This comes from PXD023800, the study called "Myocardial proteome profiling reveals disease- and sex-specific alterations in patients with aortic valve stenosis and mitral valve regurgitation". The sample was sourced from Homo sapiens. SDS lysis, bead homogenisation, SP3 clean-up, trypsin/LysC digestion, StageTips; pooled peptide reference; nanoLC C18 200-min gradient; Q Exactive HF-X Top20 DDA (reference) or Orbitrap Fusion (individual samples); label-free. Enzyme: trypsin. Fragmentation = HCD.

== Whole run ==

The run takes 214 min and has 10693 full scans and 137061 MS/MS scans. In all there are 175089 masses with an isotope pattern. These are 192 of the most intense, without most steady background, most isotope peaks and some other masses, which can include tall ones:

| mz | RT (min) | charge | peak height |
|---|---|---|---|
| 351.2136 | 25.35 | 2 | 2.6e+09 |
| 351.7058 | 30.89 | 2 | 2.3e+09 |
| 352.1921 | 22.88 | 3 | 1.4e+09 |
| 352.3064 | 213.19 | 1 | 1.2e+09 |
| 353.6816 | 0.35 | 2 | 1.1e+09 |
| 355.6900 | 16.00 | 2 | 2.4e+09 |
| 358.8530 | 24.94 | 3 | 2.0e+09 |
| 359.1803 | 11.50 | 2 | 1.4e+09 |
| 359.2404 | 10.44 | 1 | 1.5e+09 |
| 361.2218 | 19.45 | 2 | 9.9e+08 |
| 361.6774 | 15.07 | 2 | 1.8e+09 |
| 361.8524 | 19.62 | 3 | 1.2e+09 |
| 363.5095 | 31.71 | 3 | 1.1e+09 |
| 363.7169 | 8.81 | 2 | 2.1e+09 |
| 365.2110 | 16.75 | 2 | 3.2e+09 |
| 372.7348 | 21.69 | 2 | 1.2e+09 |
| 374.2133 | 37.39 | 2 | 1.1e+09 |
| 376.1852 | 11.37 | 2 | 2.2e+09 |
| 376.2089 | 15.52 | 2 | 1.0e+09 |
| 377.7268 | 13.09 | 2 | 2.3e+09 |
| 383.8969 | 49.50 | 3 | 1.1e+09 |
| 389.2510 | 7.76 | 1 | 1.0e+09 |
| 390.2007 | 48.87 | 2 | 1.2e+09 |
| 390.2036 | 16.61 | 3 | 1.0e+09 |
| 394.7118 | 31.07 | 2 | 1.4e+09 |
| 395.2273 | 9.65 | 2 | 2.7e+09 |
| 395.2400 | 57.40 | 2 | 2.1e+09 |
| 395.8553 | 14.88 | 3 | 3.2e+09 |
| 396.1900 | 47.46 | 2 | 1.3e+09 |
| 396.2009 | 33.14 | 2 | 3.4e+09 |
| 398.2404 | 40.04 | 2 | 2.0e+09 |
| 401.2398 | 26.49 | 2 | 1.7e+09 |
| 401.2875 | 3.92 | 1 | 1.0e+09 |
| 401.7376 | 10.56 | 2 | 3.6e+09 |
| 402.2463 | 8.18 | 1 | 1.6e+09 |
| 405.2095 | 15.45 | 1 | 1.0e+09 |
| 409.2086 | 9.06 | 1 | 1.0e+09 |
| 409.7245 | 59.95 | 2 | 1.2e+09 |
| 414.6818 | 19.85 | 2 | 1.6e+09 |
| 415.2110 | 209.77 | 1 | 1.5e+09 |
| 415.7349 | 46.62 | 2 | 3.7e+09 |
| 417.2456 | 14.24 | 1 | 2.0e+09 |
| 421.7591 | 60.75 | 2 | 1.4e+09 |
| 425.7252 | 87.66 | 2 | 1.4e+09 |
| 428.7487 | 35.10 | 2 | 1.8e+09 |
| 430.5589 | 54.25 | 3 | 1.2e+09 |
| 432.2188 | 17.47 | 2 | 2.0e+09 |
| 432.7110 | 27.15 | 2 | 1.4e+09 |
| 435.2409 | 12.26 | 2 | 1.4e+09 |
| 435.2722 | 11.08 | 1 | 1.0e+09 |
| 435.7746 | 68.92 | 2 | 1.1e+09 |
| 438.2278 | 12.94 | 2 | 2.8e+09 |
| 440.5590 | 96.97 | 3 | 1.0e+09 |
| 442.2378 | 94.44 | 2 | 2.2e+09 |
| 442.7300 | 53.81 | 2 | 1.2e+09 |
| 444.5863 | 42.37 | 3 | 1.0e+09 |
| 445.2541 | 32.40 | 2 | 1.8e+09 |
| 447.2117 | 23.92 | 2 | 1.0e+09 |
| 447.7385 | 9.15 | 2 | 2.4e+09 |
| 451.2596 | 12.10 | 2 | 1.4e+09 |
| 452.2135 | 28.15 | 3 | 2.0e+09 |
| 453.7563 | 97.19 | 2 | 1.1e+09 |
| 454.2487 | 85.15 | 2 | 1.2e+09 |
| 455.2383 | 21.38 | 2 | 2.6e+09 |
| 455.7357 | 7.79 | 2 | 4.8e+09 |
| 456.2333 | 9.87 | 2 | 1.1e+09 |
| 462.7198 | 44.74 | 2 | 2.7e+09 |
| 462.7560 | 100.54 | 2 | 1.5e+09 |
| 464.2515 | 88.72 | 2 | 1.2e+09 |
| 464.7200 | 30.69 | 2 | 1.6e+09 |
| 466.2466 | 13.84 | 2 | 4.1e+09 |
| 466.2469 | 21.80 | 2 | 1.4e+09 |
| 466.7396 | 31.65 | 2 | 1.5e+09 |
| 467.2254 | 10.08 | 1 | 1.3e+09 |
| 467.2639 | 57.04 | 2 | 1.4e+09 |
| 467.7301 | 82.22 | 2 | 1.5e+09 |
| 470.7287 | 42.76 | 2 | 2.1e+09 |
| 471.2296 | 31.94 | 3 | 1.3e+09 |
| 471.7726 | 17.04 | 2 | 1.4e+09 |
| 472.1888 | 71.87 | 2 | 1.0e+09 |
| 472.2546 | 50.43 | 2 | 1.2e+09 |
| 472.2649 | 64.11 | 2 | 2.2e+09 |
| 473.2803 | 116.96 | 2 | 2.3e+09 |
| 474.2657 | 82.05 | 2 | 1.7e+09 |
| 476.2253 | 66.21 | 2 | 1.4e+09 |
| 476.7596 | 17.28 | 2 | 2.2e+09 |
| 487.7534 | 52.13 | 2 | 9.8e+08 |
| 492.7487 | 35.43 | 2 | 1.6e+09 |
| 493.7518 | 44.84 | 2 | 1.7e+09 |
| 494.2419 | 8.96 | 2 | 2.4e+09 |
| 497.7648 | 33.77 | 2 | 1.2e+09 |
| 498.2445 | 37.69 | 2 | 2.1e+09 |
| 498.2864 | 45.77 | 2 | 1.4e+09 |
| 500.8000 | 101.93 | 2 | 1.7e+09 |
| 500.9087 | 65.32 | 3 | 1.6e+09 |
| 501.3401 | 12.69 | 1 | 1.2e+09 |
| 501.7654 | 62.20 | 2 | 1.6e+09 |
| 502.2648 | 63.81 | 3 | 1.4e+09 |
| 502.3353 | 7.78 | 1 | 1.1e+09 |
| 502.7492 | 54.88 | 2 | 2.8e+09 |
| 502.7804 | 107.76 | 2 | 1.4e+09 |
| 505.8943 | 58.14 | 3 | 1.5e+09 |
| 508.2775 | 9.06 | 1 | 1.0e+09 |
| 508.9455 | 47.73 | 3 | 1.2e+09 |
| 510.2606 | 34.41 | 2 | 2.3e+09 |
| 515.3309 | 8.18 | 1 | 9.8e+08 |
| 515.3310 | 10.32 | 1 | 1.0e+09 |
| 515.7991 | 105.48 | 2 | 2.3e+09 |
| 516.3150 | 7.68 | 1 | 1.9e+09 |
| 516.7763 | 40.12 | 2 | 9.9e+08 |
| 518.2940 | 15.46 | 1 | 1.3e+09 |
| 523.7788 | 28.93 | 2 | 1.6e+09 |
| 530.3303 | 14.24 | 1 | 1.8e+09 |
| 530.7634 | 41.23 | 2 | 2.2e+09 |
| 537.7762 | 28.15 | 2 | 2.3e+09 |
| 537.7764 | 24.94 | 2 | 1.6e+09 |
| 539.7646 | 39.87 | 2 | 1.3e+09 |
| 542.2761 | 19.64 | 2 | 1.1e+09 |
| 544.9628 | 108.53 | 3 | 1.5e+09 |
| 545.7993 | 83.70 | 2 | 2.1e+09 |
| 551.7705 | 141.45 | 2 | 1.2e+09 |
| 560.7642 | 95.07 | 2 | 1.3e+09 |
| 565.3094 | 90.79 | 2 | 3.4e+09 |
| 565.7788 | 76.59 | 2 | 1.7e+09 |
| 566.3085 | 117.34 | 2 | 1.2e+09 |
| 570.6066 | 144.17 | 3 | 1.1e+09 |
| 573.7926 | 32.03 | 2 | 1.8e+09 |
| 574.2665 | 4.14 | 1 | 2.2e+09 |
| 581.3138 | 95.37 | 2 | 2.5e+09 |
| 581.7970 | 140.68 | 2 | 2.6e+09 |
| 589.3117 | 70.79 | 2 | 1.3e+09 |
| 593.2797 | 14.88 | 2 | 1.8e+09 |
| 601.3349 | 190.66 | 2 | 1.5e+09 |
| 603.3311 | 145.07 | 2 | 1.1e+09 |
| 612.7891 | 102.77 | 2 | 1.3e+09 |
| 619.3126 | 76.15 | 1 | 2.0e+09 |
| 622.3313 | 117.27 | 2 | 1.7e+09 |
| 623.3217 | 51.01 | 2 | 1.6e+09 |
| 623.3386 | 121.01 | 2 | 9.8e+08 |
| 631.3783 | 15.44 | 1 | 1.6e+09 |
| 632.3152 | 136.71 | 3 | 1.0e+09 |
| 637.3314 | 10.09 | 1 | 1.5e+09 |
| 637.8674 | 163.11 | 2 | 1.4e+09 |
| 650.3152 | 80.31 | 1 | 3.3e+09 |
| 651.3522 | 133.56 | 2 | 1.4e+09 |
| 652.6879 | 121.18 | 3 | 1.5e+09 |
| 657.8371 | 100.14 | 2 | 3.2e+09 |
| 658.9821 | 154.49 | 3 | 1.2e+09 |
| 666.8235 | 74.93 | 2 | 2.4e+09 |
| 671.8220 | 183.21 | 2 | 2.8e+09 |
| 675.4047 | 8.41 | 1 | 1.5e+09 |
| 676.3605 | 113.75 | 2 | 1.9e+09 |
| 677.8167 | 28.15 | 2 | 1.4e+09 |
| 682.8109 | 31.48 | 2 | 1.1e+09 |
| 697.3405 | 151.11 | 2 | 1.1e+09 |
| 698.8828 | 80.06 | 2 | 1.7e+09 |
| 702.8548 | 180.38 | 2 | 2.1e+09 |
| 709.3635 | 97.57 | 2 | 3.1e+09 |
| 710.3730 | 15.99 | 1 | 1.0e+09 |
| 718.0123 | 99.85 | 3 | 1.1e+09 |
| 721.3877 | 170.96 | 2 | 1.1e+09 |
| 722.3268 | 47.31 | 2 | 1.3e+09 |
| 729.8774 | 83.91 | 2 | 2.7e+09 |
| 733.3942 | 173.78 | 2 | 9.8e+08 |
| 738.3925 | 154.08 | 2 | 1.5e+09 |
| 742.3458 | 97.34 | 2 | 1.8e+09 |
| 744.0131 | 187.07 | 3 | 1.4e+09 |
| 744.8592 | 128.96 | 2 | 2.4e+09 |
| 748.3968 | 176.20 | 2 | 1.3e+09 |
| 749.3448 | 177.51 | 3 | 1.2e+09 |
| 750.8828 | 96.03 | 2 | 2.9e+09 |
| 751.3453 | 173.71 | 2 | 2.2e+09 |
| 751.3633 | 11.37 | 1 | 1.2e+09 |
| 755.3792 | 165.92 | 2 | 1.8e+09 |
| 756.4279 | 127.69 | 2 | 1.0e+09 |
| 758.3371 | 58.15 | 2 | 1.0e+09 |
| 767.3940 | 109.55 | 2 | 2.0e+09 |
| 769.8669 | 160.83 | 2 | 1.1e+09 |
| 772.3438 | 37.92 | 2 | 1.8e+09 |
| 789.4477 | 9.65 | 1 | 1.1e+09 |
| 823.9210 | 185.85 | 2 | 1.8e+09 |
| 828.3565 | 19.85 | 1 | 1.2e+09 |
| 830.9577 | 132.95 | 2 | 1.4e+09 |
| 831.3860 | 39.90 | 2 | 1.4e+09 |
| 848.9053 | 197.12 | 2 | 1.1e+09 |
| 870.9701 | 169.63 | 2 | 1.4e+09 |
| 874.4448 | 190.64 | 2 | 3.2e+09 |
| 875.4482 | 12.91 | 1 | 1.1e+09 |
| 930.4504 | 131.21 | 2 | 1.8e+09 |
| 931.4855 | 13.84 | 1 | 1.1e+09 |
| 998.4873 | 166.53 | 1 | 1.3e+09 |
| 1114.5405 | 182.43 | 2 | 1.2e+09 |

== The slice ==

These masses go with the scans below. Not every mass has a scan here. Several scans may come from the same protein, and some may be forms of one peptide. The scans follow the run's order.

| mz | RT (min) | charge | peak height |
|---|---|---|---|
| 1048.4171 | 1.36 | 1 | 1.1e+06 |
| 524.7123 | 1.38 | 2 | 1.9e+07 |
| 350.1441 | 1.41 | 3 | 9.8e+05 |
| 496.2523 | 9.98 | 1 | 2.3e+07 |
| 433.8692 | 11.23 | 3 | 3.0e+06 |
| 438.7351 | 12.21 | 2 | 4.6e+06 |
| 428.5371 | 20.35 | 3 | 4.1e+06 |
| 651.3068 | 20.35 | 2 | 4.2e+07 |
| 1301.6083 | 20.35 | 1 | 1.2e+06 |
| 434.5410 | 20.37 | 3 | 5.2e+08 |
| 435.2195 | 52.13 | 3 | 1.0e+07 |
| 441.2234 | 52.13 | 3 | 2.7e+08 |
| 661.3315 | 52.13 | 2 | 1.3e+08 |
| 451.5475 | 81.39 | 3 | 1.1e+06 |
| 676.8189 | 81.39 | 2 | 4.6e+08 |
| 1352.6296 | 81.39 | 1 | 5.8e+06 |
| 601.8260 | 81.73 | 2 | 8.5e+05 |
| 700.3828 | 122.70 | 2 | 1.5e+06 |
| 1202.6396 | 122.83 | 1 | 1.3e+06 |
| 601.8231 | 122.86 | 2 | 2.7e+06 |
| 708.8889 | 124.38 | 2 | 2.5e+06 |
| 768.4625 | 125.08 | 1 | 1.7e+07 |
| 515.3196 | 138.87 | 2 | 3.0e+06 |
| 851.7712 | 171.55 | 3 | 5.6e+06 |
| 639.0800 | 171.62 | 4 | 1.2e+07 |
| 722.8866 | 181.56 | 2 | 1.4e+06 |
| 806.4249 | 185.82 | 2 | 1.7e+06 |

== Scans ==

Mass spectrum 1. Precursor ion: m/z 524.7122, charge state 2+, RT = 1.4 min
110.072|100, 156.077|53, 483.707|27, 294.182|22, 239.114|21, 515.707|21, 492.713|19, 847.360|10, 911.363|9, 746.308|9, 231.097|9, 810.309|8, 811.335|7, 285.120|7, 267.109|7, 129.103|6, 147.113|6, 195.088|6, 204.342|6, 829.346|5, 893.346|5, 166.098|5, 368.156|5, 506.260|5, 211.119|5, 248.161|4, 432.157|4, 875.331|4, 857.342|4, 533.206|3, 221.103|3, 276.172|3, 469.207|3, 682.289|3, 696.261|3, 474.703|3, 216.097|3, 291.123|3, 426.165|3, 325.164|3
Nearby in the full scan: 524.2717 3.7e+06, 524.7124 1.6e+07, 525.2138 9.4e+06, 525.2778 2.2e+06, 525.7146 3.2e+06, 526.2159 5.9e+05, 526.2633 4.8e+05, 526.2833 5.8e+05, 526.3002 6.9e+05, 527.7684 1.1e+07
Best candidate: HTNYTM[Oxidation]EH [confident]
From: Alpha-actinin-2 (ACTN2, P35609) (or a close relative)
Ions assigned:
mz,ion
110.072,H immonium
156.077,y1
239.114,b2
515.707,precursor-18^2
492.713,precursor-64^2
847.360,y7-64
911.363,y7
746.308,y6-64
810.309,y6
285.120,y2
267.109,y4^2
829.346,b7-64
893.346,b7
368.156,y3-64
211.119,a2
432.157,y3
875.331,b7-18
533.206,y4
221.103,b2-18
469.207,y4-64
696.261,y5
216.097,internal-TN
325.164,a3

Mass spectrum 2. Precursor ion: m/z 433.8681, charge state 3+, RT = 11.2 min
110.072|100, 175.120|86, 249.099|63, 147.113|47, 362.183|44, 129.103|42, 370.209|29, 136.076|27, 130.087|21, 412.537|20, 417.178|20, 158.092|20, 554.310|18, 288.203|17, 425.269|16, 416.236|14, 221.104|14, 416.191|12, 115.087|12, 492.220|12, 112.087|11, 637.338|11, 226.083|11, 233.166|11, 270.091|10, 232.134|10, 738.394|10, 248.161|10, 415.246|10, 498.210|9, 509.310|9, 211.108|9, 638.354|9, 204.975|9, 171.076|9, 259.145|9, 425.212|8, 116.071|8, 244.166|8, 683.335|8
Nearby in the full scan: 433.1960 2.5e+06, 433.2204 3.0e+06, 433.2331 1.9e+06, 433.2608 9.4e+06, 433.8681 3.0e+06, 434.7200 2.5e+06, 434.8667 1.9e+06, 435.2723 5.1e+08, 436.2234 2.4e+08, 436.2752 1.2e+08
Best candidate: HT[Dehydrated]NYTM[Oxidation]EHIR [probable]
From: Alpha-actinin-2 (ACTN2, P35609) (or a close relative)
Ions assigned:
mz,ion
110.072,H immonium
175.120,y1
136.076,Y immonium
412.537,precursor-64^3
158.092,y1-17
554.310,y4
288.203,y2
425.269,y3
221.104,b2
112.087,R-17 immonium
738.394,y6-64
498.210,b4
683.335,y5-18

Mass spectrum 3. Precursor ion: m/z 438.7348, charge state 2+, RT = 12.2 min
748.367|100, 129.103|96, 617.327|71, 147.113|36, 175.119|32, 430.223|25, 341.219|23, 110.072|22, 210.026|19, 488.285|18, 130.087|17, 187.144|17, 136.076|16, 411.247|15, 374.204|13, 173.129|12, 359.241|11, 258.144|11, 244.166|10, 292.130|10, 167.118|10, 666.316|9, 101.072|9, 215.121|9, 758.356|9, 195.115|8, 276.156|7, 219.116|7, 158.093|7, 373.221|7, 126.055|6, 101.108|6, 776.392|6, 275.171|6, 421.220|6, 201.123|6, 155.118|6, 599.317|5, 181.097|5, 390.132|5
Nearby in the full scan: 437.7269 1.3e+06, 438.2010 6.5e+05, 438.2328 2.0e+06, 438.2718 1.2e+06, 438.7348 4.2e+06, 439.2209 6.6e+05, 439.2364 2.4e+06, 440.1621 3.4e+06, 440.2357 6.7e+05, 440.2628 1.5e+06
Best candidate: KMEEIAR [confident]
From: Alpha-actinin-2 (ACTN2, P35609)
Ions assigned:
mz,ion
748.367,y6
617.327,y5
175.119,y1
430.223,precursor-17^2
488.285,y4
359.241,y3
158.093,y1-17
101.108,a1
599.317,y5-18
390.132,internal-MEE

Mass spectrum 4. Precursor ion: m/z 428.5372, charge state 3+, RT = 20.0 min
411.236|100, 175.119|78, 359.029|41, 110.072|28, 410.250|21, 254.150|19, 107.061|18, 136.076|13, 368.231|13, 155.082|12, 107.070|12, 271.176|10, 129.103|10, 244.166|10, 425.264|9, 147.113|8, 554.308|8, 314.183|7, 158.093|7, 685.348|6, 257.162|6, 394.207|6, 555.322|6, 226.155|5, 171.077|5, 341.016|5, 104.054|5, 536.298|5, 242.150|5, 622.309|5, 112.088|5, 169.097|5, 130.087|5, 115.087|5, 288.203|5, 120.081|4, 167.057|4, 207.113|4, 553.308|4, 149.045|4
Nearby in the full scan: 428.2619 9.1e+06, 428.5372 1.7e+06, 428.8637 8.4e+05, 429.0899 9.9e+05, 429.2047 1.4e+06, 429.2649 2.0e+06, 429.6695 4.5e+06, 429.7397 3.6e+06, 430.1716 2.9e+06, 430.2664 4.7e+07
Best candidate: HT[Dehydrated]NYTMEHIR [possible]; else HTNYT[Dehydrated]MEHIR [possible]
From: Alpha-actinin-2 (ACTN2, P35609) (or a close relative)
Ions assigned (top candidate):
mz,ion
175.119,y1
110.072,H immonium
136.076,Y immonium
271.176,y2-17
425.264,y3
554.308,y4
158.093,y1-17
685.348,y5
104.054,M immonium
536.298,y4-18
112.088,R-17 immonium
288.203,y2

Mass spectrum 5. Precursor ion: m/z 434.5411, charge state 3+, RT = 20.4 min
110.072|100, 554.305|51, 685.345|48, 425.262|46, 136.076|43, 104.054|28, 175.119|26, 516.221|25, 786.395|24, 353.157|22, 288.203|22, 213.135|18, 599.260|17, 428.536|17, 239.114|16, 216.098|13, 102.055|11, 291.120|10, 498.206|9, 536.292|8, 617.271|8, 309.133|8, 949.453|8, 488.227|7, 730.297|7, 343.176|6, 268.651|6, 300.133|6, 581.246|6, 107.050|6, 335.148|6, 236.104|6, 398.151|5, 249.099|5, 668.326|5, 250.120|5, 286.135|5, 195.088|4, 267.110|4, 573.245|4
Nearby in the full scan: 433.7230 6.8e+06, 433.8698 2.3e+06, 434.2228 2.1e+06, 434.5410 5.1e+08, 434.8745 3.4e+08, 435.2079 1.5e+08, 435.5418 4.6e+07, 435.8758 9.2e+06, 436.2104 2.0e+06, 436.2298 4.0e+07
Relative to scan 2, this peptide measures about 2.02 Da heavier. Shared peaks include that scan's y1, y2, y3 and y4.
Best candidate: HTNYTMEHIR [confident]
From: Alpha-actinin-2 (ACTN2, P35609) (or a close relative)
Ions assigned:
mz,ion
110.072,H immonium
554.305,y4
685.345,y5
425.262,y3
136.076,Y immonium
104.054,M immonium
175.119,y1
516.221,b4
786.395,y6
353.157,b3
288.203,y2
213.135,y3^2
599.260,b5-18
428.536,precursor-18^3
239.114,b2
216.098,internal-TN
102.055,E immonium
498.206,b4-18
536.292,y4-18
617.271,b5
949.453,y7
488.227,a4
730.297,b6-18
343.176,y5^2
268.651,y4-18^2
300.133,b5-18^2
335.148,b3-18
398.151,internal-MEH
249.099,internal-EH-18
668.326,y5-17
267.110,internal-EH

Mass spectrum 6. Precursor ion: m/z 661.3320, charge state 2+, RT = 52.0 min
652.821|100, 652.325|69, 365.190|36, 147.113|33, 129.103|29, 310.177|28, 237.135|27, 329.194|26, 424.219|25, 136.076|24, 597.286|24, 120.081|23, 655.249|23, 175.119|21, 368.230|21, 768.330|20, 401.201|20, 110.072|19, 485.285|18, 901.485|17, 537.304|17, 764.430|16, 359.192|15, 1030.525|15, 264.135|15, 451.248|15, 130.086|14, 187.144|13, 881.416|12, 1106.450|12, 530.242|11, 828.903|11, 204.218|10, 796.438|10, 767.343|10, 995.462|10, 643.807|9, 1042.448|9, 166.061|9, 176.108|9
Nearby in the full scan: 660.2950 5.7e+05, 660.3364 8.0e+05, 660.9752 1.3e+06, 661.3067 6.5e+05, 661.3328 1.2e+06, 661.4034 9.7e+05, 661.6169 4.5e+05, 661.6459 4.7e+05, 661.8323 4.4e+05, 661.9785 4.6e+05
Best candidate: QYEHNIINYK [confident]
From: Alpha-actinin-2 (ACTN2, P35609)
Ions assigned:
mz,ion
652.821,precursor-17^2
652.325,precursor-18^2
147.113,y1
129.103,y1-18
310.177,y2
424.219,y3
136.076,Y immonium
655.249,b5-17
768.330,b6-17
110.072,H immonium
901.485,y7
537.304,y4
764.430,y6
1030.525,y8
264.135,a2
451.248,y7^2
130.086,y1-17
881.416,b7-17
767.343,b6-18
995.462,b8-17

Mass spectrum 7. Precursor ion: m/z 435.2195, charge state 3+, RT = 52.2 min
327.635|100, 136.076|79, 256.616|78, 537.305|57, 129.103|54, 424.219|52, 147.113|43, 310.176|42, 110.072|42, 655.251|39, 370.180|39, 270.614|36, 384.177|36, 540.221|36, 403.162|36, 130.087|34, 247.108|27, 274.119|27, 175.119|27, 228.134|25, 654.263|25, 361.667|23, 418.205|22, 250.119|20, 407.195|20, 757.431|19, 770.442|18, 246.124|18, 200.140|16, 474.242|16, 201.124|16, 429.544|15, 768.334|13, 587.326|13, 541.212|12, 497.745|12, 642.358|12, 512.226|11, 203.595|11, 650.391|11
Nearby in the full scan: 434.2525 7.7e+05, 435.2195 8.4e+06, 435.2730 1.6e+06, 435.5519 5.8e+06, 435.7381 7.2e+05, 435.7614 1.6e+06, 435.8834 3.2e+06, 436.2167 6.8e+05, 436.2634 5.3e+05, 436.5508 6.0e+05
Compared with scan 6, this peptide measures about 18.01 Da lighter. Shared peaks include that scan's y1, y2, y3 and y4.
Best candidate: QYE[Dehydrated]HNIINYK [likely]
From: Alpha-actinin-2 (ACTN2, P35609), if the peptide is right
Ions assigned:
mz,ion
327.635,b5^2
136.076,Y immonium
537.305,y4
129.103,y1-18
424.219,y3
147.113,y1
310.176,y2
110.072,H immonium
270.614,b4^2
384.177,b6^2
540.221,b4
403.162,b3
130.087,y1-17
274.119,b2-18
228.134,internal-NI
654.263,b5
407.195,y3-17
200.140,internal-NI-28
429.544,precursor-17^3
497.745,b8^2
512.226,a4
650.391,y5

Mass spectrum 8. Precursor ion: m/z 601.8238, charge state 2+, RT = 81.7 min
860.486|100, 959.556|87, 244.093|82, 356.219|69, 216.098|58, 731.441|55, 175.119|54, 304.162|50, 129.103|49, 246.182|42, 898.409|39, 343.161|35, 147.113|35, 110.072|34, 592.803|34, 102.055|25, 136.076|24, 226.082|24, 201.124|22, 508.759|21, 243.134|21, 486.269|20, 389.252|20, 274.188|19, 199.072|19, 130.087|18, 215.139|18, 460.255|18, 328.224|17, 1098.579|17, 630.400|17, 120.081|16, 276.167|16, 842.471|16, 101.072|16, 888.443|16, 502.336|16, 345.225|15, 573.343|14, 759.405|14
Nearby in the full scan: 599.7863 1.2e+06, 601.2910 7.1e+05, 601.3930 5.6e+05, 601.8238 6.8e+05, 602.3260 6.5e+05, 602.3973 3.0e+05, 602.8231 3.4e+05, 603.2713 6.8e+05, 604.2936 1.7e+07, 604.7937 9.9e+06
Best candidate: NEVETQILTR [confident]
From: Alpha-actinin-2 (ACTN2, P35609)
Ions assigned:
mz,ion
860.486,y7
959.556,y8
244.093,b2
216.098,a2
731.441,y6
175.119,y1
343.161,b3
102.055,E immonium
226.082,b2-18
389.252,y3
215.139,internal-LT
328.224,internal-ILT
630.400,y5
276.167,y2
842.471,y7-18
101.072,Q immonium
502.336,y4

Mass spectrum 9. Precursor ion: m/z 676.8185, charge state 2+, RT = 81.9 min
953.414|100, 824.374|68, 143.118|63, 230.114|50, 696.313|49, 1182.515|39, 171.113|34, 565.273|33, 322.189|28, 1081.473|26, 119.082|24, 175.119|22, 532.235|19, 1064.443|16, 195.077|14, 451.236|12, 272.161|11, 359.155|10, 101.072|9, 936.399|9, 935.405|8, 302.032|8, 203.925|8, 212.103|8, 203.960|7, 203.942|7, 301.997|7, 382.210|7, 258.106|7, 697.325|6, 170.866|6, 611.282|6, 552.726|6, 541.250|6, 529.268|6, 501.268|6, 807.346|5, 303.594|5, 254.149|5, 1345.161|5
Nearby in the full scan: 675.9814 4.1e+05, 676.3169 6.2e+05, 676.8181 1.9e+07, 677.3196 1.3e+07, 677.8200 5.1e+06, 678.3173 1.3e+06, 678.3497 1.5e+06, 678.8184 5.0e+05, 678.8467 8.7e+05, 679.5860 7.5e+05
Best candidate: GITQEQMNEFR [confident]
From: Alpha-actinin-2 (ACTN2, P35609)
Ions assigned:
mz,ion
953.414,y7
824.374,y6
143.118,a2
230.114,internal-TQ
696.313,y5
1182.515,y9
171.113,b2
565.273,y4
322.189,y2
1081.473,y8
175.119,y1
532.235,y8-18^2
1064.443,y8-17
451.236,y3
272.161,b3
359.155,internal-TQE
101.072,Q immonium
936.399,y7-17
935.405,y7-18
212.103,internal-TQ-18
382.210,b4-18
529.268,b5
501.268,a5
807.346,y6-17
254.149,b3-18

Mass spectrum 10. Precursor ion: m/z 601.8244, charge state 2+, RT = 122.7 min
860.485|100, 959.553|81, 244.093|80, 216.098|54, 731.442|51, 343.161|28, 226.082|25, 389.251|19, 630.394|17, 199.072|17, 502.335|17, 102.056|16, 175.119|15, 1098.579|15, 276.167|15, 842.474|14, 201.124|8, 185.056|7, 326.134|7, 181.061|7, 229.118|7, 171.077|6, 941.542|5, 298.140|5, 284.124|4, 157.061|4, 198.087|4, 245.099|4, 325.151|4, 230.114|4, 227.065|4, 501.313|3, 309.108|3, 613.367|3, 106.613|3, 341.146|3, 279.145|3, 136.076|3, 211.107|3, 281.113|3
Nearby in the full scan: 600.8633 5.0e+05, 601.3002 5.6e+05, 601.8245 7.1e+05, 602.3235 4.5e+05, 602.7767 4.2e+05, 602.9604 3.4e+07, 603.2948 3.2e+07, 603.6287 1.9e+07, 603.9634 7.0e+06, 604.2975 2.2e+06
The same precursor as scan 8, but 41 min later. Shared peaks include scan 8's y1, y2, y3, y4, y5, y6, y7 and y8.
Best candidate: NEVETQILTR [confident]
From: Alpha-actinin-2 (ACTN2, P35609)
Ions assigned:
mz,ion
860.485,y7
959.553,y8
244.093,b2
216.098,a2
731.442,y6
343.161,b3
226.082,b2-18
389.251,y3
630.394,y5
502.335,y4
102.056,E immonium
175.119,y1
276.167,y2
842.474,y7-18
201.124,internal-EV-28
326.134,b3-17
229.118,internal-EV
941.542,y8-18
325.151,b3-18
230.114,internal-TQ
227.065,b2-17
613.367,y5-17
211.107,internal-EV-18

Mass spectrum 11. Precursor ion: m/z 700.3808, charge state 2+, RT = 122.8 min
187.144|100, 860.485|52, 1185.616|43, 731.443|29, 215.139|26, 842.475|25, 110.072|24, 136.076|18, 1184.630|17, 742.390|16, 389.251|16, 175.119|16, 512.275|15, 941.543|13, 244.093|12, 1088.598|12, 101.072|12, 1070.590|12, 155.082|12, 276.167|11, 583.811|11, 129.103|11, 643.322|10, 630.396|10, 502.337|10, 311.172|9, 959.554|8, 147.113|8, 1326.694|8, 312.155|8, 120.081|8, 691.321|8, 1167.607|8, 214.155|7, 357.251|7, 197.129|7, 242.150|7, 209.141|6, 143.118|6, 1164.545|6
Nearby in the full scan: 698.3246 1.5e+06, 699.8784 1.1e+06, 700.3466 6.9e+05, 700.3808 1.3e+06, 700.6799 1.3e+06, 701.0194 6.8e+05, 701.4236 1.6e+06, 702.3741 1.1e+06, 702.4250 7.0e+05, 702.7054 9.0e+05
Relative to scan 10, the neutral mass is about 197.11 Da heavier. Shared peaks include that scan's y1, y2, y3, y4, y5, y6, y7 and y8.
Best candidate: TIN[Ammonia-loss]EVETQILTR [probable]
From: Alpha-actinin-2 (ACTN2, P35609)
Ions assigned:
mz,ion
187.144,a2
860.485,y7
1185.616,y10
731.443,y6
215.139,b2
842.475,y7-18
389.251,y3
175.119,y1
941.543,y8-18
1088.598,y9
101.072,Q immonium
1070.590,y9-18
276.167,y2
630.396,y5
502.337,y4
959.554,y8
312.155,b3
1167.607,y10-18
214.155,internal-QI-28
197.129,b2-18
242.150,internal-QI

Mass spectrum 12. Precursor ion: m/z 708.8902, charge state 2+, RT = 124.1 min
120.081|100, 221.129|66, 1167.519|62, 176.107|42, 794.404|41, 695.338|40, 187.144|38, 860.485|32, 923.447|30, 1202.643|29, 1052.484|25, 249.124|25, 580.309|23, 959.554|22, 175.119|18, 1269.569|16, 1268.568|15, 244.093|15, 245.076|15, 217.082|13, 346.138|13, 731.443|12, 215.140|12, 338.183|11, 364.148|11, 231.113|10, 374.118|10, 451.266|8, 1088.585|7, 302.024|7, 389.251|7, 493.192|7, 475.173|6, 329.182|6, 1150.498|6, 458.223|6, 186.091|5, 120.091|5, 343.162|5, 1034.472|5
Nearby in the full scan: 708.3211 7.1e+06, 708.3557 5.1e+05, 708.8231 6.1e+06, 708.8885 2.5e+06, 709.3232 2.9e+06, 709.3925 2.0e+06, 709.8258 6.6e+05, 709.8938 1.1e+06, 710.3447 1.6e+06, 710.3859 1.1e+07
Against scan 11, the neutral mass is about 17.02 Da heavier. Shared peaks include that scan's b2, y1, y3, y6, y7, y8 and y9. Moved by the same mass: scan 11's b3 to 329.182, y10 to 1202.643.
Best candidate: TINEVETQILTR [confident]
From: Alpha-actinin-2 (ACTN2, P35609)
Ions assigned:
mz,ion
187.144,a2
860.485,y7
1202.643,y10
959.554,y8
175.119,y1
731.443,y6
215.140,b2
1088.585,y9
389.251,y3
329.182,b3
458.223,b4
343.162,internal-NEV

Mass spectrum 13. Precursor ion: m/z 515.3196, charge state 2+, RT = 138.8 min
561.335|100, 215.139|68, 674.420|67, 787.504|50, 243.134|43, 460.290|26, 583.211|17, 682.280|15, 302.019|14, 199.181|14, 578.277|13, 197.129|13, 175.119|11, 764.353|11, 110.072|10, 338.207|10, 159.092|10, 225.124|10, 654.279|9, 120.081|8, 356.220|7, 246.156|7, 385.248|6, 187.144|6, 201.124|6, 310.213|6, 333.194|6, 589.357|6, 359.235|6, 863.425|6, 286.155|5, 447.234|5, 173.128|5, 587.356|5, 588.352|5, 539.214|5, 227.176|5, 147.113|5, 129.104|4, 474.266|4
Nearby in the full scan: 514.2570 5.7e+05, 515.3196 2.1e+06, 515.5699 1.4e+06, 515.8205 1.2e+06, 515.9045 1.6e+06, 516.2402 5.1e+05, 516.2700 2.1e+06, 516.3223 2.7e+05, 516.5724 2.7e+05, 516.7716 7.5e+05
Best candidate: ELLLTTIAR [confident]
From: Alpha-actinin-2 (ACTN2, P35609)
Ions assigned:
mz,ion
561.335,y5
215.139,a2
674.420,y6
787.504,y7
243.134,b2
460.290,y4
199.181,internal-LL-28
175.119,y1
338.207,b3-18
225.124,b2-18
356.220,b3
246.156,y2
385.248,y7-18^2
227.176,internal-LL

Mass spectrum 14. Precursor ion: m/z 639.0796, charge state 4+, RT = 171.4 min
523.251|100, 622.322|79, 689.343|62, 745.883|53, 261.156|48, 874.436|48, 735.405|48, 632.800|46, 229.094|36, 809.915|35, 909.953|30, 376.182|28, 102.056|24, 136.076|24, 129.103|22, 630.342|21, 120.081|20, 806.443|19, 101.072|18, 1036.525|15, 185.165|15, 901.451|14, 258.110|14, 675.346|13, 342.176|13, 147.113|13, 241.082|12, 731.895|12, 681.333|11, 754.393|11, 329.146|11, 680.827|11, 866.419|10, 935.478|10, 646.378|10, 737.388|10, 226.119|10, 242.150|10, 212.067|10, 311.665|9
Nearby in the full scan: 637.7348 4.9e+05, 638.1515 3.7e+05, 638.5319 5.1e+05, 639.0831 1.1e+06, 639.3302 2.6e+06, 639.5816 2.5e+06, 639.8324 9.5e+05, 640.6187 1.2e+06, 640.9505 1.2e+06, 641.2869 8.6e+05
Best candidate: NNIDKLEGDHQLIQEALVFDNK [confident]
From: Alpha-actinin-2 (ACTN2, P35609)
Ions assigned:
mz,ion
523.251,y4
622.322,y5
689.343,b12^2
745.883,b13^2
261.156,y2
874.436,b15^2
735.405,y6
632.800,b11^2
229.094,b2
809.915,b14^2
909.953,b16^2
376.182,y3
102.056,E immonium
129.103,y1-18
120.081,F immonium
806.443,y7
101.072,Q immonium
258.110,internal-QE
342.176,b3
147.113,y1
681.333,b12-17^2 M+1
329.146,internal-QEA
680.827,b12-17^2
935.478,y8
242.150,internal-QL
212.067,b2-17
311.665,y5^2

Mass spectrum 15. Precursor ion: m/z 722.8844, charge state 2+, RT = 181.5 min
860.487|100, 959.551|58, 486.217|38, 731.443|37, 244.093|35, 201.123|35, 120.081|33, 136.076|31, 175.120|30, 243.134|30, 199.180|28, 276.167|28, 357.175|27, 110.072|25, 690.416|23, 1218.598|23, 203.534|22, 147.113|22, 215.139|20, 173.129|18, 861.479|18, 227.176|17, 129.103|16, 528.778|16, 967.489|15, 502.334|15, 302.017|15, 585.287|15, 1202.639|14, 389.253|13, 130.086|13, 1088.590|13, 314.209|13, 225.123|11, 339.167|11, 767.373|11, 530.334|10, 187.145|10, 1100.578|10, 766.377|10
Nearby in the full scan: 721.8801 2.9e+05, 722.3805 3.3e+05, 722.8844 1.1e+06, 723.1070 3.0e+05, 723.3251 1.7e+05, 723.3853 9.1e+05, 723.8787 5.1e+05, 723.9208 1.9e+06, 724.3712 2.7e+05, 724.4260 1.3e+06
Against scan 12, the neutral mass is about 27.99 Da heavier. The peaks in common include that scan's y1, y3, y6, y7, y8, y9 and y10. Moved by the same mass: that scan's b2 to 243.134, b3 to 357.175, b4 to 486.217.
Best candidate: [Formyl]-TINEVETQILTR [likely]; else T[Formyl]INEVETQILTR [unlikely]
From: Alpha-actinin-2 (ACTN2, P35609)
Ions assigned (top candidate):
mz,ion
860.487,y7
959.551,y8
486.217,b4
731.443,y6
244.093,internal-NE
175.120,y1
243.134,b2
199.180,internal-IL-28
276.167,y2
357.175,b3
215.139,a2
227.176,internal-IL
502.334,y4
585.287,b5
1202.639,y10
389.253,y3
1088.590,y9
225.123,b2-18
339.167,b3-18

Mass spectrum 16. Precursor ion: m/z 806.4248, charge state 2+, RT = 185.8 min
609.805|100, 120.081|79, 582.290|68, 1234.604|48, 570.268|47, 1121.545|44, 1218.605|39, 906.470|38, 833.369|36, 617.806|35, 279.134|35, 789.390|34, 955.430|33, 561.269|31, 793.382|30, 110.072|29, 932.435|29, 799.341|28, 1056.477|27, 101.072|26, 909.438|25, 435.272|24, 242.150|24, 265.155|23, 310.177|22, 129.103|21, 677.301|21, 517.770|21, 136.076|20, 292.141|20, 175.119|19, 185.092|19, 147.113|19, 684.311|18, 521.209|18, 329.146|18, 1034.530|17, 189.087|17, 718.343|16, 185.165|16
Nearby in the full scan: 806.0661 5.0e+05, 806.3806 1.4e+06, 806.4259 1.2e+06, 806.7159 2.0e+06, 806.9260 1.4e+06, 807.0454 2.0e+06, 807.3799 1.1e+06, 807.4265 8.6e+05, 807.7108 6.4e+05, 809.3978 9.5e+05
Best candidate: LEGDHQLIQEALVF [likely]
From: Alpha-actinin-2 (ACTN2, P35609), if the peptide is right
Ions assigned:
mz,ion
120.081,F immonium
582.290,b10^2
1234.604,b11
906.470,b8
617.806,b11^2
793.382,b7
110.072,H immonium
101.072,Q immonium
265.155,y2
517.770,b9^2
329.146,internal-QEA
1034.530,b9

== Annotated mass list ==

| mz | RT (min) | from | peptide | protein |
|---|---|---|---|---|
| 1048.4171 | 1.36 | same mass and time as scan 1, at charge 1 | HTNYTM[Oxidation]EH | ACTN2 (or a close relative) |
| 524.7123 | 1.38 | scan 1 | HTNYTM[Oxidation]EH | ACTN2 (or a close relative) |
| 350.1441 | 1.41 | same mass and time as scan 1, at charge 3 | HTNYTM[Oxidation]EH | ACTN2 (or a close relative) |
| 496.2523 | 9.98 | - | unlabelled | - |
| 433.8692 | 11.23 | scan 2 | HT[Dehydrated]NYTM[Oxidation]EHIR | ACTN2 (or a close relative) |
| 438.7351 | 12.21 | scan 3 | KMEEIAR | ACTN2 |
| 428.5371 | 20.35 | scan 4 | HT[Dehydrated]NYTMEHIR (site uncertain) | ACTN2 (or a close relative) |
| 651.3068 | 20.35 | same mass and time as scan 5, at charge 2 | HTNYTMEHIR | ACTN2 (or a close relative) |
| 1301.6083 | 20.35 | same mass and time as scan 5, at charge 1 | HTNYTMEHIR | ACTN2 (or a close relative) |
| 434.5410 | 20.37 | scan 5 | HTNYTMEHIR | ACTN2 (or a close relative) |
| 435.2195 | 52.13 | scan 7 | QYE[Dehydrated]HNIINYK (uncertain) | ACTN2, if the peptide is right |
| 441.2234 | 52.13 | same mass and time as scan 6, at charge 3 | QYEHNIINYK | ACTN2 |
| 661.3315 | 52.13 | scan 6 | QYEHNIINYK | ACTN2 |
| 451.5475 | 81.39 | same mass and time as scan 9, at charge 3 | GITQEQMNEFR | ACTN2 |
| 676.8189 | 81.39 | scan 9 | GITQEQMNEFR | ACTN2 |
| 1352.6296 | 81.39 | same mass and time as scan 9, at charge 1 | GITQEQMNEFR | ACTN2 |
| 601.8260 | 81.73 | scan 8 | NEVETQILTR | ACTN2 |
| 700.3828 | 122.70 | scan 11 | TIN[Ammonia-loss]EVETQILTR | ACTN2 |
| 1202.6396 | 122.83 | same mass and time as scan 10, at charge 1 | NEVETQILTR | ACTN2 |
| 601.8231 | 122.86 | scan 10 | NEVETQILTR | ACTN2 |
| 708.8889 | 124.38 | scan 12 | TINEVETQILTR | ACTN2 |
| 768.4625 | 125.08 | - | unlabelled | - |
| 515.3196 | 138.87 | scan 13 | ELLLTTIAR | ACTN2 |
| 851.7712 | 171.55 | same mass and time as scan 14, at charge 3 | NNIDKLEGDHQLIQEALVFDNK | ACTN2 |
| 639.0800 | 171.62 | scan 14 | NNIDKLEGDHQLIQEALVFDNK | ACTN2 |
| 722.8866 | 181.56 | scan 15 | [Formyl]-TINEVETQILTR (site uncertain) | ACTN2 |
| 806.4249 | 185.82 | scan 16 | LEGDHQLIQEALVF (uncertain) | ACTN2, if the peptide is right |

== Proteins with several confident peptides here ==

- Scans 1, 2, 3, 4, 5, 6, 8, 9, 10, 11, 12, 13, 14 and 15: 9 peptides of Alpha-actinin-2 (ACTN2, P35609). These scans cover residues 656-662, 680-721, 725-745 and 749-759 of its 894 residues. 2 of the peptides could also come from a close relative. Scans 7 and 16 may belong here too.